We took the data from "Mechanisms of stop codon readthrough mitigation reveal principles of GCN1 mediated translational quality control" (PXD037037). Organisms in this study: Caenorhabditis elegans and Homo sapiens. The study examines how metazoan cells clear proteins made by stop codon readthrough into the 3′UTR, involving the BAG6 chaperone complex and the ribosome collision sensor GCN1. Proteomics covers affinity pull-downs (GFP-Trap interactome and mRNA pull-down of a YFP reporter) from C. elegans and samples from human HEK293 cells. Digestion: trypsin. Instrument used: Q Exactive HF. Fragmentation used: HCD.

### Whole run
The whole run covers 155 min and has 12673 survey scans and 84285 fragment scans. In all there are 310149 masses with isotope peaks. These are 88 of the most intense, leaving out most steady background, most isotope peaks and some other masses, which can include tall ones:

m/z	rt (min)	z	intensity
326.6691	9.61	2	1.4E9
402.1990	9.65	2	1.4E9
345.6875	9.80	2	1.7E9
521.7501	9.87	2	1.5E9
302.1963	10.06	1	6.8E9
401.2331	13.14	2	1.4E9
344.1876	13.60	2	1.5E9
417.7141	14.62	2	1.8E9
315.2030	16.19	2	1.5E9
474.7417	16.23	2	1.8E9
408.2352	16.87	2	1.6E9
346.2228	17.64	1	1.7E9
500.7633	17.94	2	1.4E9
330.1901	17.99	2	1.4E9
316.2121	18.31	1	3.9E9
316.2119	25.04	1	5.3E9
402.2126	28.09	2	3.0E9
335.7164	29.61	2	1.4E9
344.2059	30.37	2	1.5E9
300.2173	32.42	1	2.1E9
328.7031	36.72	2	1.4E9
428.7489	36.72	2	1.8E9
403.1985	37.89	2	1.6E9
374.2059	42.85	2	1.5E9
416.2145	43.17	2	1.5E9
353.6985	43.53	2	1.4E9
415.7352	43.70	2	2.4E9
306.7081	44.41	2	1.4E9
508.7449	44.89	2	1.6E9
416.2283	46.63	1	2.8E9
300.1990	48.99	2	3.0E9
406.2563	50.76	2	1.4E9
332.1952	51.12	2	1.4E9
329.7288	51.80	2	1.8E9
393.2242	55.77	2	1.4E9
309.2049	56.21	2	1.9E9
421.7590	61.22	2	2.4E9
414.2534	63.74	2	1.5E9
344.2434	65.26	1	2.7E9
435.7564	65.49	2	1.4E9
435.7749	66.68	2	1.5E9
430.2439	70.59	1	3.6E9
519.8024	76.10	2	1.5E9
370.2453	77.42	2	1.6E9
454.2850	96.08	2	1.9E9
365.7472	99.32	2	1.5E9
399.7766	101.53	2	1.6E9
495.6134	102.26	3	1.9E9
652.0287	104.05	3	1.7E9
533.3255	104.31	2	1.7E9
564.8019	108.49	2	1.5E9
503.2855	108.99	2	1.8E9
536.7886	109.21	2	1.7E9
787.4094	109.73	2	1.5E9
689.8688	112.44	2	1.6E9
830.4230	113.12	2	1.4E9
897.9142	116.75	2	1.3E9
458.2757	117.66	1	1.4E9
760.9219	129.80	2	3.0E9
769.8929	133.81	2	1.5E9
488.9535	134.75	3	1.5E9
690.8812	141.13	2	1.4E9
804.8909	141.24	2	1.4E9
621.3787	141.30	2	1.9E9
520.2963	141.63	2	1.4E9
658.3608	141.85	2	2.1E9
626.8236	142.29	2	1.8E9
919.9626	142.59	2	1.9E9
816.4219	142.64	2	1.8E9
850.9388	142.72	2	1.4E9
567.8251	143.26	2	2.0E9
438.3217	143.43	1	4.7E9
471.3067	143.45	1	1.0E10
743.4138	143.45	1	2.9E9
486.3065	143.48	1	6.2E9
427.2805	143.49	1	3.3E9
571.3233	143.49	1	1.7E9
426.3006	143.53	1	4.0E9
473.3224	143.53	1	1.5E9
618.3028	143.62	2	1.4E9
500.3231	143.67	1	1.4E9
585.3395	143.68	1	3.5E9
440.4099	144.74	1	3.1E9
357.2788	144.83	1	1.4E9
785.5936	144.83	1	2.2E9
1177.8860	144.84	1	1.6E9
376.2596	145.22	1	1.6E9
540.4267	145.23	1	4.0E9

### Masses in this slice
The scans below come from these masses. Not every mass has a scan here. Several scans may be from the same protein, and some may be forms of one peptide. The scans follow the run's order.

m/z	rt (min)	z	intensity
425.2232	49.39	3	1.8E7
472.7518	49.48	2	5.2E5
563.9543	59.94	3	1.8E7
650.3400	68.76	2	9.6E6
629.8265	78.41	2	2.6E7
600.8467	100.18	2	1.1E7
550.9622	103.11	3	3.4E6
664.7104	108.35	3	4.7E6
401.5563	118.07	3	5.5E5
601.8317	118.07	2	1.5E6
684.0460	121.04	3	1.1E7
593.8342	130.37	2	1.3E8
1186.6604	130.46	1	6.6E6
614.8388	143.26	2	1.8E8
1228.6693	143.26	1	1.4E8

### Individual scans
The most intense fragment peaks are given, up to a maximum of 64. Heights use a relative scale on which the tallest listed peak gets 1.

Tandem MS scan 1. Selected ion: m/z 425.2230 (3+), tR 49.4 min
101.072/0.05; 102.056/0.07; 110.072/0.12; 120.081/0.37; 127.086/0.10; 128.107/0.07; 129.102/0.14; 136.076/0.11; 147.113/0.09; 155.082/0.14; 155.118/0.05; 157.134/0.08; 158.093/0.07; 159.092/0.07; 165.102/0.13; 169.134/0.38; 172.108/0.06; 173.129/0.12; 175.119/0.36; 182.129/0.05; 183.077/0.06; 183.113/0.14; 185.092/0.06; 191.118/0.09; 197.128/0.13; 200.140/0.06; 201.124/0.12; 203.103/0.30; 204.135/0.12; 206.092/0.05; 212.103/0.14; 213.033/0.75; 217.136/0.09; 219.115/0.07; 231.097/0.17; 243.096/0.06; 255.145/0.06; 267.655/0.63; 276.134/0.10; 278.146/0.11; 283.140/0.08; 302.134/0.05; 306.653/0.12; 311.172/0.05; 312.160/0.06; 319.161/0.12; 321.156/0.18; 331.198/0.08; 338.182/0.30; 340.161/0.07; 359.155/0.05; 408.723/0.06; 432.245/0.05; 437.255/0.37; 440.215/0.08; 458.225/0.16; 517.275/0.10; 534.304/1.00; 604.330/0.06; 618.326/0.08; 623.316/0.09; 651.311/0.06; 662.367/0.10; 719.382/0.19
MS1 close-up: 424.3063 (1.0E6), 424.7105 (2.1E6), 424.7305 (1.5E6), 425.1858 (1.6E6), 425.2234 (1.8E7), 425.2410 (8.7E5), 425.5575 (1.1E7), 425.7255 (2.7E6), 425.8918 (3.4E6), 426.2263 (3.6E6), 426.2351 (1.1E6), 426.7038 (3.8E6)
Best hit: VTEAGPGGAPVYR
Confidence: 99%
Peak labels: 102.056 (imm. E); 127.086 (internal GP-CO); 136.076 (imm. Y); 155.082 (internal GP); 158.093 (y1-NH3); 169.134 (internal PV-CO); 173.129 (a2); 175.119 (y1); 183.113 (b2-H2O); 197.128 (internal PV); 201.124 (b2); 203.103 (internal TE-CO); 212.103 (internal GPG); 231.097 (internal TE); 267.655 (y4^2); 283.140 (internal AGPG); 302.134 (internal TEA); 312.160 (b3-H2O); 321.156 (y2-NH3); 338.182 (y2); 359.155 (internal TEAG); 408.723 (y8^2); 437.255 (y3); 440.215 (b5-H2O); 458.225 (b5); 517.275 (y4-NH3); 534.304 (y4); 651.311 (b8-H2O); 662.367 (y6); 719.382 (y7)

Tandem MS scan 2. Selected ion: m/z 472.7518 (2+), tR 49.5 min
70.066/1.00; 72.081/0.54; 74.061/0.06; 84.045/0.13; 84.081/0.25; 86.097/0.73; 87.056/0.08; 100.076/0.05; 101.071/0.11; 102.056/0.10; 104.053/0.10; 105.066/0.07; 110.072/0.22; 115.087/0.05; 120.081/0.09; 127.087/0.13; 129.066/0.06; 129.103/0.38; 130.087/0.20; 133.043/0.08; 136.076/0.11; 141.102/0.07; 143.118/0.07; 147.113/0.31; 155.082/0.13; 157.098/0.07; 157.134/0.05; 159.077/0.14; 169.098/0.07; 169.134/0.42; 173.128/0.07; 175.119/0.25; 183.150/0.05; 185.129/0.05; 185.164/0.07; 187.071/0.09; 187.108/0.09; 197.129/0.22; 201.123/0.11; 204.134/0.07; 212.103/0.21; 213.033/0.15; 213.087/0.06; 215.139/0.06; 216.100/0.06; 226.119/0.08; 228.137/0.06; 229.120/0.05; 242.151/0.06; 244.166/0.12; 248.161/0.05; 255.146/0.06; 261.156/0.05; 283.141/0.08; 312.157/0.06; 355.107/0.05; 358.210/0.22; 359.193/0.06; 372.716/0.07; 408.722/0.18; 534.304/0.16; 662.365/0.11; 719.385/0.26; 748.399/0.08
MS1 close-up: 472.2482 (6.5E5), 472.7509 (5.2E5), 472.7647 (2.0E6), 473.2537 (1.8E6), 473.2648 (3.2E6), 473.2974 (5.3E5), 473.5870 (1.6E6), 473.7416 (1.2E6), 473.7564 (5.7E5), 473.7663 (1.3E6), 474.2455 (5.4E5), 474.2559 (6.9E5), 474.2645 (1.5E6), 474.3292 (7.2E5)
Relative to scan 1, the neutral mass is about 329.16 Da lighter. Shared peaks include that scan's y1, y4, y6, y7 and y8^2. Shifted by that mass: that scan's b5 to 129.066 (b2 here).
Best hit: AGPGGAPVYR
Confidence: 98%
Peak labels: 70.066 (imm. P); 72.081 (imm. V); 101.071 (a2); 129.066 (b2); 136.076 (imm. Y); 175.119 (y1); 212.103 (internal GPG); 226.119 (b3); 255.146 (a4); 283.141 (b4); 408.722 (y8^2); 534.304 (y4); 662.365 (y6); 719.385 (y7)

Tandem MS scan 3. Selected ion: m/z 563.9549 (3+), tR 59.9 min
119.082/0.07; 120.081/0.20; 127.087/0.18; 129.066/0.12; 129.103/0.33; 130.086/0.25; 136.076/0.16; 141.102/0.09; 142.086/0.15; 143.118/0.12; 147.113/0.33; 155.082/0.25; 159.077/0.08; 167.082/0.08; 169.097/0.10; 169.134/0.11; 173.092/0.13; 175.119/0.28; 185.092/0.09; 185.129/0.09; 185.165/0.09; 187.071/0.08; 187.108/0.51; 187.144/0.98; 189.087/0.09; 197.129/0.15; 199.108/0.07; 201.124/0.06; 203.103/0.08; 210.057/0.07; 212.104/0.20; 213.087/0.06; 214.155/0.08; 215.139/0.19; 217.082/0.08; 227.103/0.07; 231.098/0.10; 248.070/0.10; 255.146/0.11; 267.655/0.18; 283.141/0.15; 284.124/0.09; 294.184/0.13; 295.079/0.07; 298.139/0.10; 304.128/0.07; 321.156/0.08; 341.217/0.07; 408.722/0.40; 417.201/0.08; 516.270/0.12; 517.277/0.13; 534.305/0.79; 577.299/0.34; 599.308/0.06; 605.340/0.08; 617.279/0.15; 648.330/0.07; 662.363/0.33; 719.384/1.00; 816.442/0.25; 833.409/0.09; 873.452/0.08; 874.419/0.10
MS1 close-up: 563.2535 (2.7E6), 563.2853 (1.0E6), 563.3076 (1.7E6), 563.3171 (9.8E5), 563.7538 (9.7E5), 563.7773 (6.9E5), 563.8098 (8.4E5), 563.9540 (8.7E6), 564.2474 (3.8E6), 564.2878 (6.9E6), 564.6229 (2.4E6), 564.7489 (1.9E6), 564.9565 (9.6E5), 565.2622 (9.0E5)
Against scan 1, this peptide measures about 416.20 Da heavier. Shared peaks include that scan's y1, y4, y4^2, y6, y7 and y8^2. Moved by the same mass: scan 1's b5 to 874.419 (b8 here).
Best hit: TEK[+58.0055]VTEAGPGGAPVYR
Confidence: 75%
Alternative assignments: something unlisted 25%
Peak labels: 136.076 (imm. Y); 175.119 (y1); 203.103 (a2); 212.104 (internal GPG); 213.087 (b2-H2O); 231.098 (b2); 267.655 (y4^2); 283.141 (internal AGPG); 321.156 (y2-NH3); 408.722 (y8^2); 417.201 (b3); 516.270 (b4); 517.277 (y4-NH3); 534.305 (y4); 599.308 (b5-H2O); 605.340 (y5); 662.363 (y6); 719.384 (y7); 816.442 (y8); 873.452 (y9); 874.419 (b8)

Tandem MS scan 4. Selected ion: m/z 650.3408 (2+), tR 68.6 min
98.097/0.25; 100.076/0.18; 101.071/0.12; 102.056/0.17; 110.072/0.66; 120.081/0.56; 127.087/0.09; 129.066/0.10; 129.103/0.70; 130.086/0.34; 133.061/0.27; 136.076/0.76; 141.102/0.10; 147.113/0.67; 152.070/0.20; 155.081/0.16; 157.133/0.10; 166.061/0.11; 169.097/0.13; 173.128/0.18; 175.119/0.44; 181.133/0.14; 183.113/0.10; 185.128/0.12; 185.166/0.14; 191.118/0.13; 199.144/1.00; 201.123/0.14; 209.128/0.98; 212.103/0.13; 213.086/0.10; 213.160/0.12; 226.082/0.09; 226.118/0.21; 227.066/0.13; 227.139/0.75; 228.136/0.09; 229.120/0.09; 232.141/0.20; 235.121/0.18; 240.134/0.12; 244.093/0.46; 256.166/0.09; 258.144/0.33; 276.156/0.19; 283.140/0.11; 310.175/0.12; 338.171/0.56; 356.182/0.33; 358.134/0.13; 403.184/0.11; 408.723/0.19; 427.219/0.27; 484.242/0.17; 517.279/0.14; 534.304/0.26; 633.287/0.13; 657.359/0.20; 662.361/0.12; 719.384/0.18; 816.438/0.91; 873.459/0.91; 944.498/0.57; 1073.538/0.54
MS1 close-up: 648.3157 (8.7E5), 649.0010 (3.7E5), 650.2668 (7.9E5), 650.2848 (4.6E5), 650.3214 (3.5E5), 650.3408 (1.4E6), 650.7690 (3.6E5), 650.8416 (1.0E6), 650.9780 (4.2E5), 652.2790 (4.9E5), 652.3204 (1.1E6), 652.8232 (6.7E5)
Relative to scan 1, the neutral mass is about 26.02 Da heavier. The peaks in common include that scan's y1, y4, y6, y7 and y8^2. Shifted by that mass: that scan's b2 to 227.139, b5 to 484.242.
Best hit: [+26.0157]-VTEAGPGGAPVYR
Confidence: 85%
Alternative assignments: something unlisted 15%
Peak labels: 98.097 (a1); 101.071 (internal AG-CO); 102.056 (imm. E); 127.087 (internal GP-CO); 129.066 (internal AG); 136.076 (imm. Y); 141.102 (internal AP-CO); 155.081 (internal GP); 169.097 (internal AP); 175.119 (y1); 199.144 (a2); 209.128 (b2-H2O); 212.103 (internal GPG); 226.118 (internal AGP); 227.139 (b2); 283.140 (internal AGPG); 338.171 (b3-H2O); 356.182 (b3); 408.723 (y8^2); 427.219 (b4); 484.242 (b5); 517.279 (y4-NH3); 534.304 (y4); 662.361 (y6); 719.384 (y7); 816.438 (y8); 873.459 (y9); 944.498 (y10); 1073.538 (y11)

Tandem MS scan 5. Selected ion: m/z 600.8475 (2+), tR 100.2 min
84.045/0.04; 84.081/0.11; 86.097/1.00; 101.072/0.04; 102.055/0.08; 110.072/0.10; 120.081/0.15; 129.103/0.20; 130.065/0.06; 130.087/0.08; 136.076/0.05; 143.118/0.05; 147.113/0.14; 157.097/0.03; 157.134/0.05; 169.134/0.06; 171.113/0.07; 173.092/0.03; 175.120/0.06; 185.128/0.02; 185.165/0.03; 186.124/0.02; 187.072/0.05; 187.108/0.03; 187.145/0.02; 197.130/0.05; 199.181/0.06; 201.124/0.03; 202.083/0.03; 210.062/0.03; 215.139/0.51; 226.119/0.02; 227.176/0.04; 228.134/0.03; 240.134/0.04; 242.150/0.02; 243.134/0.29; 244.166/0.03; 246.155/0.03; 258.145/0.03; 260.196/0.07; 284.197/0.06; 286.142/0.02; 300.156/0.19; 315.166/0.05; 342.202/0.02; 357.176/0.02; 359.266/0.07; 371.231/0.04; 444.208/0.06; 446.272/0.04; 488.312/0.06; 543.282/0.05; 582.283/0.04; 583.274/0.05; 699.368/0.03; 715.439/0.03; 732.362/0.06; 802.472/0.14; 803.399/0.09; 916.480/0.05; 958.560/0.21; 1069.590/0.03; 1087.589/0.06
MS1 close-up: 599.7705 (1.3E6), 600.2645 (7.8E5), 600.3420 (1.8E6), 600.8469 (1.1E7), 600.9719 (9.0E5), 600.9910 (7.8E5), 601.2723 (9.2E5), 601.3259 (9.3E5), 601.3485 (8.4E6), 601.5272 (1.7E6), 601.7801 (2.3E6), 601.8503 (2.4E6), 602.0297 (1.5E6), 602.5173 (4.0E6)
Best hit: IEGVSNLEVIK
Confidence: 99%
Peak labels: 84.045 (imm. E-H2O); 84.081 (imm. K-NH3); 86.097 (imm. L/I); 102.055 (imm. E); 129.103 (y1-H2O); 130.087 (y1-NH3); 147.113 (y1); 157.097 (internal GV); 187.072 (internal EG); 187.108 (internal VS); 202.083 (internal SN); 215.139 (a2); 228.134 (internal NL); 243.134 (b2); 260.196 (y2); 286.142 (internal EGV); 300.156 (b3); 315.166 (internal SNL); 342.202 (internal LEV); 357.176 (internal NLE); 359.266 (y3); 444.208 (internal SNLE); 488.312 (y4); 582.283 (b6-H2O); 583.274 (b6-NH3); 715.439 (y6); 802.472 (y7); 958.560 (y9); 1069.590 (y10-H2O); 1087.589 (y10)

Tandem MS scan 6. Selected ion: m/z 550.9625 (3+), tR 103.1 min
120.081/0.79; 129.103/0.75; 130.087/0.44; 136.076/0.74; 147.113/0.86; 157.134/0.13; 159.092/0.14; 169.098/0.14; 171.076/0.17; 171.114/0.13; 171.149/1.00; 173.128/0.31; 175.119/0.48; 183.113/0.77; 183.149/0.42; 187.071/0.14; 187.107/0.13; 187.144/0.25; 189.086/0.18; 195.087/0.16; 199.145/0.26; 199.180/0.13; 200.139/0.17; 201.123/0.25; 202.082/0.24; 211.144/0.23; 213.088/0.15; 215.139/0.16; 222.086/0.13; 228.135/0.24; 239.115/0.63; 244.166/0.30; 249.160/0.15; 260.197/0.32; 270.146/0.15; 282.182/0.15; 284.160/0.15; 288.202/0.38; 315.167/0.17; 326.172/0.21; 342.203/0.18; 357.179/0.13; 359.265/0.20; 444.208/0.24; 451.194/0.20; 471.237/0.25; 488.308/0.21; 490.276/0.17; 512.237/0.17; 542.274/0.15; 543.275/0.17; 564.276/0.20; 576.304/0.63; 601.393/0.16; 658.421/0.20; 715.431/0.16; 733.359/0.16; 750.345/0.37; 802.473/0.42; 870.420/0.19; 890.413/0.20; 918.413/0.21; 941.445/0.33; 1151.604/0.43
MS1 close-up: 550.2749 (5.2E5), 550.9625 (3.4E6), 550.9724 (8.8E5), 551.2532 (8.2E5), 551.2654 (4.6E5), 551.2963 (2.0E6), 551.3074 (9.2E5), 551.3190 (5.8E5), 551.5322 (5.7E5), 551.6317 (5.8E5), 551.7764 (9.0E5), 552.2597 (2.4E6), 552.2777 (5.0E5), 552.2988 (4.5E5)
Compared with scan 5, this peptide measures about 450.19 Da heavier. Recurring here: that scan's y1, y2, y3, y4, y6 and y7. Shifted by that mass: scan 5's b3 to 750.345 (b7 here).
Best hit: THPN[+0.9840]IEGVSNLEVIK
Confidence: 98%
Peak labels: 129.103 (y1-H2O); 130.087 (y1-NH3); 147.113 (y1); 239.115 (b2); 260.197 (y2); 315.167 (internal SNL); 326.172 (internal PN[+0.9840]I); 342.203 (internal LEV); 357.179 (internal NLE); 359.265 (y3); 444.208 (internal SNLE); 451.194 (b4); 488.308 (y4); 512.237 (internal PN[+0.9840]IEG); 564.276 (b5); 601.393 (y5); 715.431 (y6); 750.345 (b7); 802.473 (y7)

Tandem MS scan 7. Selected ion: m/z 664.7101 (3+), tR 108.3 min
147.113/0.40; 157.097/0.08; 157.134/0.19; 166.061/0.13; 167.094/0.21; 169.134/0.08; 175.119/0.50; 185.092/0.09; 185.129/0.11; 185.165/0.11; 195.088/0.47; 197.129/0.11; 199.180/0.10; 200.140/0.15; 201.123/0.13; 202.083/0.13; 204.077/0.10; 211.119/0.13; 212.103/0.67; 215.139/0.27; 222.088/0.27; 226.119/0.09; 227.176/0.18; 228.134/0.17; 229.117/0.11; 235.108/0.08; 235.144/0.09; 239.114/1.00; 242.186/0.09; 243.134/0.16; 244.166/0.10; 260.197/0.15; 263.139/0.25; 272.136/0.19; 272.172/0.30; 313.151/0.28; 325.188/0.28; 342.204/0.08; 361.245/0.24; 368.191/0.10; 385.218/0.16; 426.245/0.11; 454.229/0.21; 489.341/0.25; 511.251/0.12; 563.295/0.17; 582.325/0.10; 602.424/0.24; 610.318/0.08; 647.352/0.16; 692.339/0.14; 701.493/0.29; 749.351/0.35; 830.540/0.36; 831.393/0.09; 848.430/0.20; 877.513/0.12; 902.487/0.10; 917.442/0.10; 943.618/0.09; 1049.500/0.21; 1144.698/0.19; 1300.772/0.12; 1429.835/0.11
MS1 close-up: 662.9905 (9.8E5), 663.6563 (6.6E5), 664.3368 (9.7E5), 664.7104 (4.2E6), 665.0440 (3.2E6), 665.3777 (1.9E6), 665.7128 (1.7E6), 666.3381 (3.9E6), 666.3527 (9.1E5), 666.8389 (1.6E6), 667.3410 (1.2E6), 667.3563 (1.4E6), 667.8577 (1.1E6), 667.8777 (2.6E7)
Relative to scan 6, this peptide measures about 341.24 Da heavier. The peaks in common include that scan's b2, y1 and y2.
Best hit: THPNIEGVSNLEVIKTLK
Confidence: 99%
Peak labels: 147.113 (y1); 211.119 (a2); 239.114 (b2); 242.186 (y2-H2O); 260.197 (y2); 325.188 (internal PNI); 342.204 (internal LEV); 361.245 (y3); 454.229 (internal PNIE); 489.341 (y4); 511.251 (internal PNIEG); 563.295 (b5); 602.424 (y5); 610.318 (internal PNIEGV); 692.339 (b6); 701.493 (y6); 749.351 (b7); 830.540 (y7); 831.393 (b8-NH3); 848.430 (b8); 877.513 (y16^2); 917.442 (b9-H2O); 943.618 (y8); 1049.500 (b10); 1144.698 (y10); 1300.772 (y12); 1429.835 (y13)

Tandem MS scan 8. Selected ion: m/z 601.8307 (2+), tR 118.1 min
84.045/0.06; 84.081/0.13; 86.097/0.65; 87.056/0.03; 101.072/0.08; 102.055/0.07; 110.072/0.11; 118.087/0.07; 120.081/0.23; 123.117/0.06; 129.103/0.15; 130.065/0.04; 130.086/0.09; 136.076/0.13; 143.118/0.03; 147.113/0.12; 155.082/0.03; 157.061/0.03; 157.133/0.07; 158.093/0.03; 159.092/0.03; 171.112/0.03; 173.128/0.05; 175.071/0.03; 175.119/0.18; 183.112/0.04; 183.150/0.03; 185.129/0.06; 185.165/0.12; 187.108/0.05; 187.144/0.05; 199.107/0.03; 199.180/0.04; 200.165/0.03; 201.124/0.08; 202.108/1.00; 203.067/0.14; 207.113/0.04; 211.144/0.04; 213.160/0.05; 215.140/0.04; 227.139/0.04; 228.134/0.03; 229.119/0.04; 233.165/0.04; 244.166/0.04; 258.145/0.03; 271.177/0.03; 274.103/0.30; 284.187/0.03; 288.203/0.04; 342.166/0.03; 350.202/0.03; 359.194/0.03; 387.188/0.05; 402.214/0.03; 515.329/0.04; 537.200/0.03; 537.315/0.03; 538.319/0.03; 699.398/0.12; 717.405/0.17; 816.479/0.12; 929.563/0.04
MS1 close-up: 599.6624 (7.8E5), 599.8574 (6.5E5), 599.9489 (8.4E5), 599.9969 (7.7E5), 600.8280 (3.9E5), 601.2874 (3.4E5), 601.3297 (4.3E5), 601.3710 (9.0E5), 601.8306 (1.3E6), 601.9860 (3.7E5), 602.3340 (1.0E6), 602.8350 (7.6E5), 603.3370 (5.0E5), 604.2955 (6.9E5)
Best hit: SDALVW[+15.9949]QVIR
Confidence: 90%
Peak labels: 84.045 (imm. Q-NH3); 86.097 (imm. L/I); 101.072 (imm. Q); 158.093 (y1-NH3); 159.092 (imm. W); 175.071 (a2); 175.119 (y1); 203.067 (b2); 271.177 (y2-NH3); 274.103 (b3); 288.203 (y2); 359.194 (a4); 387.188 (b4); 515.329 (y4); 717.405 (y5); 816.479 (y6); 929.563 (y7)

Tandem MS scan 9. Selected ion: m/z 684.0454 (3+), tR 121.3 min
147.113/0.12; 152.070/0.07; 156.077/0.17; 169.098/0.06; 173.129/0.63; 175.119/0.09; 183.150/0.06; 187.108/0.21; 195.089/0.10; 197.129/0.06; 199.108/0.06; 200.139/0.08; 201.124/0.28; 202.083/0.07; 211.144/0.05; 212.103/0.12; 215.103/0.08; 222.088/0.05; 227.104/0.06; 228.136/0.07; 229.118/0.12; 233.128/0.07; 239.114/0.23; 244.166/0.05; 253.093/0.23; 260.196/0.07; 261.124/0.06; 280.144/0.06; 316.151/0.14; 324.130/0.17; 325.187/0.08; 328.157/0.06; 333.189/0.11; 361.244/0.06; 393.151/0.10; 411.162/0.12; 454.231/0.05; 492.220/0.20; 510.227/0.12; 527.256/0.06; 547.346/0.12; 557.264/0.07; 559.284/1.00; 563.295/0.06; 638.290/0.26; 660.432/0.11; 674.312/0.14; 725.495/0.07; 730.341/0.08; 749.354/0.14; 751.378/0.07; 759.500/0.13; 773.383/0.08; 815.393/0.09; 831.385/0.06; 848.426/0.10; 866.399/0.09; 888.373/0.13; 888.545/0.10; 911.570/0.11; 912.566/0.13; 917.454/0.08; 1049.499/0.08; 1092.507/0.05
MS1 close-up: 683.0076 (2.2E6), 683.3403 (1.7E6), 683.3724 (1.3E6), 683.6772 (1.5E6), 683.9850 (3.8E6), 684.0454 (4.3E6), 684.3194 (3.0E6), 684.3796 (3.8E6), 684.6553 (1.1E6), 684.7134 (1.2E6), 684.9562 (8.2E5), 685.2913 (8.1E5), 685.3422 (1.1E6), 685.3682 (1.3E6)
Against scan 7, the neutral mass is about 58.01 Da heavier. Recurring here: scan 7's b2, b5, b7, b8, b10, y1, y2 and y3. Shifted by that mass: that scan's y4 to 547.346, y5 to 660.432, y6 to 759.500, y7 to 888.545.
Best hit: THPNIEGVSNLEVIK[+58.0055]TLK
Confidence: 75%
Alternative assignments: something unlisted 25%
Peak labels: 147.113 (y1); 239.114 (b2); 260.196 (y2); 361.244 (y3); 547.346 (y4); 563.295 (b5); 660.432 (y5); 749.354 (b7); 759.500 (y6); 848.426 (b8); 888.545 (y7); 917.454 (b9-H2O); 1049.499 (b10)

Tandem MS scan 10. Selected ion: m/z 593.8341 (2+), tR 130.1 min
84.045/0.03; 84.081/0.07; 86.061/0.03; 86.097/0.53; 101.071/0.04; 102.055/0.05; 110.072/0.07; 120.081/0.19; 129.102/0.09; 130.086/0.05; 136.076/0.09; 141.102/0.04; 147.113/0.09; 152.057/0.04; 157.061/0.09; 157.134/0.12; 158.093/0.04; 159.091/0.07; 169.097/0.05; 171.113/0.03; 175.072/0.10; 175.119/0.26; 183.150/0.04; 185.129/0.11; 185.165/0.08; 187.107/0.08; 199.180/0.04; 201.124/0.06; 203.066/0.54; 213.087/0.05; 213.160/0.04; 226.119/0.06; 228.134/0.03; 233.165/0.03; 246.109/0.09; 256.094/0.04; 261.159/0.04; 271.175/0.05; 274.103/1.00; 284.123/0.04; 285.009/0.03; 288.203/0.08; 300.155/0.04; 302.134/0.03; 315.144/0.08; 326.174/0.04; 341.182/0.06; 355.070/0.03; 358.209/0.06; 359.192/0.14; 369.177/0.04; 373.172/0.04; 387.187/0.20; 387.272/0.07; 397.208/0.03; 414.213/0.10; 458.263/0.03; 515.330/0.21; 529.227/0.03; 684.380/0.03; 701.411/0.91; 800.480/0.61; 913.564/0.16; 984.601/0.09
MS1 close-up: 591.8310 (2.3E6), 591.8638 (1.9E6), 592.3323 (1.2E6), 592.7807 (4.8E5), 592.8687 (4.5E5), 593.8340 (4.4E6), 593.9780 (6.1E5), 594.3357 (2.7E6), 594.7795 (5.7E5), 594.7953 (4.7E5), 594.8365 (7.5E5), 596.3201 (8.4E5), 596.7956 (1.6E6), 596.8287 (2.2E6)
Relative to scan 8, this peptide measures about 15.99 Da lighter. Recurring here: that scan's b2, b3, b4, y1, y2 and y4. Shifted by that mass: scan 8's y5 to 701.411, y6 to 800.480, y7 to 913.564.
Best hit: SDALVWQVIR
Confidence: 99%
Peak labels: 84.045 (imm. Q-NH3); 86.097 (imm. L/I); 101.071 (imm. Q); 157.134 (internal AL-CO); 158.093 (y1-NH3); 159.091 (imm. W); 175.072 (a2); 175.119 (y1); 185.129 (internal AL); 185.165 (internal LV-CO); 203.066 (b2); 213.160 (internal LV); 228.134 (internal QV); 246.109 (a3); 256.094 (b3-H2O); 271.175 (y2-NH3); 274.103 (b3); 288.203 (y2); 300.155 (internal DAL); 315.144 (internal WQ); 359.192 (a4); 369.177 (b4-H2O); 387.187 (b4); 387.272 (y3); 414.213 (internal VWQ); 515.330 (y4); 684.380 (y5-NH3); 701.411 (y5); 800.480 (y6); 913.564 (y7); 984.601 (y8)

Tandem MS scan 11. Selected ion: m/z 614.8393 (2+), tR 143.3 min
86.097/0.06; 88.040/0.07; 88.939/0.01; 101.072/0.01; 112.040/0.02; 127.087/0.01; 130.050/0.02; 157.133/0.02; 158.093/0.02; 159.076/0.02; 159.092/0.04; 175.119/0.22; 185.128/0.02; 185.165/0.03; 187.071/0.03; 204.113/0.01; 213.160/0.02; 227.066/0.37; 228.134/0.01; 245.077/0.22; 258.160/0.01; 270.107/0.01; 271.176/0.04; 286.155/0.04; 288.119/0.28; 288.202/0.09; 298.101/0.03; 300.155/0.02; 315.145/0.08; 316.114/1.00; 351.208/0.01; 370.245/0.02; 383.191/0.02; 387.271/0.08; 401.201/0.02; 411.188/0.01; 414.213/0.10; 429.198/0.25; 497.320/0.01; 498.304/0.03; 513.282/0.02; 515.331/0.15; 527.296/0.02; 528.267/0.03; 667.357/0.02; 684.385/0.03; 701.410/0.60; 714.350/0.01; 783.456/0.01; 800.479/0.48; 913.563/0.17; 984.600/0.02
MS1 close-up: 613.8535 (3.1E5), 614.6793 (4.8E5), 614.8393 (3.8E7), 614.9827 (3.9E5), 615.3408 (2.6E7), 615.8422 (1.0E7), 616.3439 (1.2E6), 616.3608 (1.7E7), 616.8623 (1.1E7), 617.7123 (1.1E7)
Compared with scan 10, this peptide measures about 42.01 Da heavier. Shared peaks include that scan's y1, y2, y3, y4, y5, y6, y7 and y8. Shifted by that mass: that scan's b2 to 245.077, b3 to 316.114, b4 to 429.198.
Best hit: [+42.0106]-SDALVWQVIR
Confidence: 99%
Peak labels: 86.097 (imm. L/I); 88.040 (imm. D); 101.072 (imm. Q); 130.050 (b1); 157.133 (internal AL-CO); 158.093 (y1-NH3); 159.076 (internal DA-CO); 159.092 (imm. W); 175.119 (y1); 185.128 (internal AL); 185.165 (internal LV-CO); 187.071 (internal DA); 213.160 (internal LV); 227.066 (b2-H2O); 228.134 (internal QV); 245.077 (b2); 258.160 (internal VW-CO); 271.176 (y2-NH3); 286.155 (internal VW); 288.119 (a3); 288.202 (y2); 298.101 (b3-H2O); 300.155 (internal DAL); 315.145 (internal WQ); 316.114 (b3); 351.208 (y5^2); 370.245 (y3-NH3); 387.271 (y3); 401.201 (a4); 411.188 (b4-H2O); 414.213 (internal VWQ); 429.198 (b4); 497.320 (y4-H2O); 498.304 (y4-NH3); 513.282 (internal VWQV); 515.331 (y4); 527.296 (internal LVWQ); 528.267 (b5); 684.385 (y5-NH3); 701.410 (y5); 714.350 (b6); 783.456 (y6-NH3); 800.479 (y6); 913.563 (y7); 984.600 (y8)

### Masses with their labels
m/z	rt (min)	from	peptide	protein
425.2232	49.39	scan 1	VTEAGPGGAPVYR	rps-10
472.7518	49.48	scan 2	AGPGGAPVYR	rps-10
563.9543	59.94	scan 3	TEK[+58.0055]VTEAGPGGAPVYR (uncertain)	rps-10, if the peptide is right
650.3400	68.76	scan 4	[+26.0157]-VTEAGPGGAPVYR	rps-10
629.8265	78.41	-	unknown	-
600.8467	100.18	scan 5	IEGVSNLEVIK	rps-10
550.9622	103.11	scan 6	THPN[+0.9840]IEGVSNLEVIK	rps-10
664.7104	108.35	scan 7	THPNIEGVSNLEVIKTLK	rps-10
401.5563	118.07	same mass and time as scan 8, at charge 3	SDALVW[+15.9949]QVIR	rpl-28
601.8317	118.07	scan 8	SDALVW[+15.9949]QVIR	rpl-28
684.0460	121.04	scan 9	THPNIEGVSNLEVIK[+58.0055]TLK (uncertain)	rps-10, if the peptide is right
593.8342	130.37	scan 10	SDALVWQVIR	rpl-28
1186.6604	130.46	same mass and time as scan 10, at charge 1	SDALVWQVIR	rpl-28
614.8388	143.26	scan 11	[+42.0106]-SDALVWQVIR	rpl-28
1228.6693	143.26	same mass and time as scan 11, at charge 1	[+42.0106]-SDALVWQVIR	rpl-28

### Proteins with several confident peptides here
- Scans 1, 2, 4, 5, 6 and 7: 5 peptides of Plectin/eS10 N-terminal domain-containing protein (rps-10, O01869). These scans cover residues 31-48 and 126-138 of its 149 residues. Scans 3 and 9 may belong here too.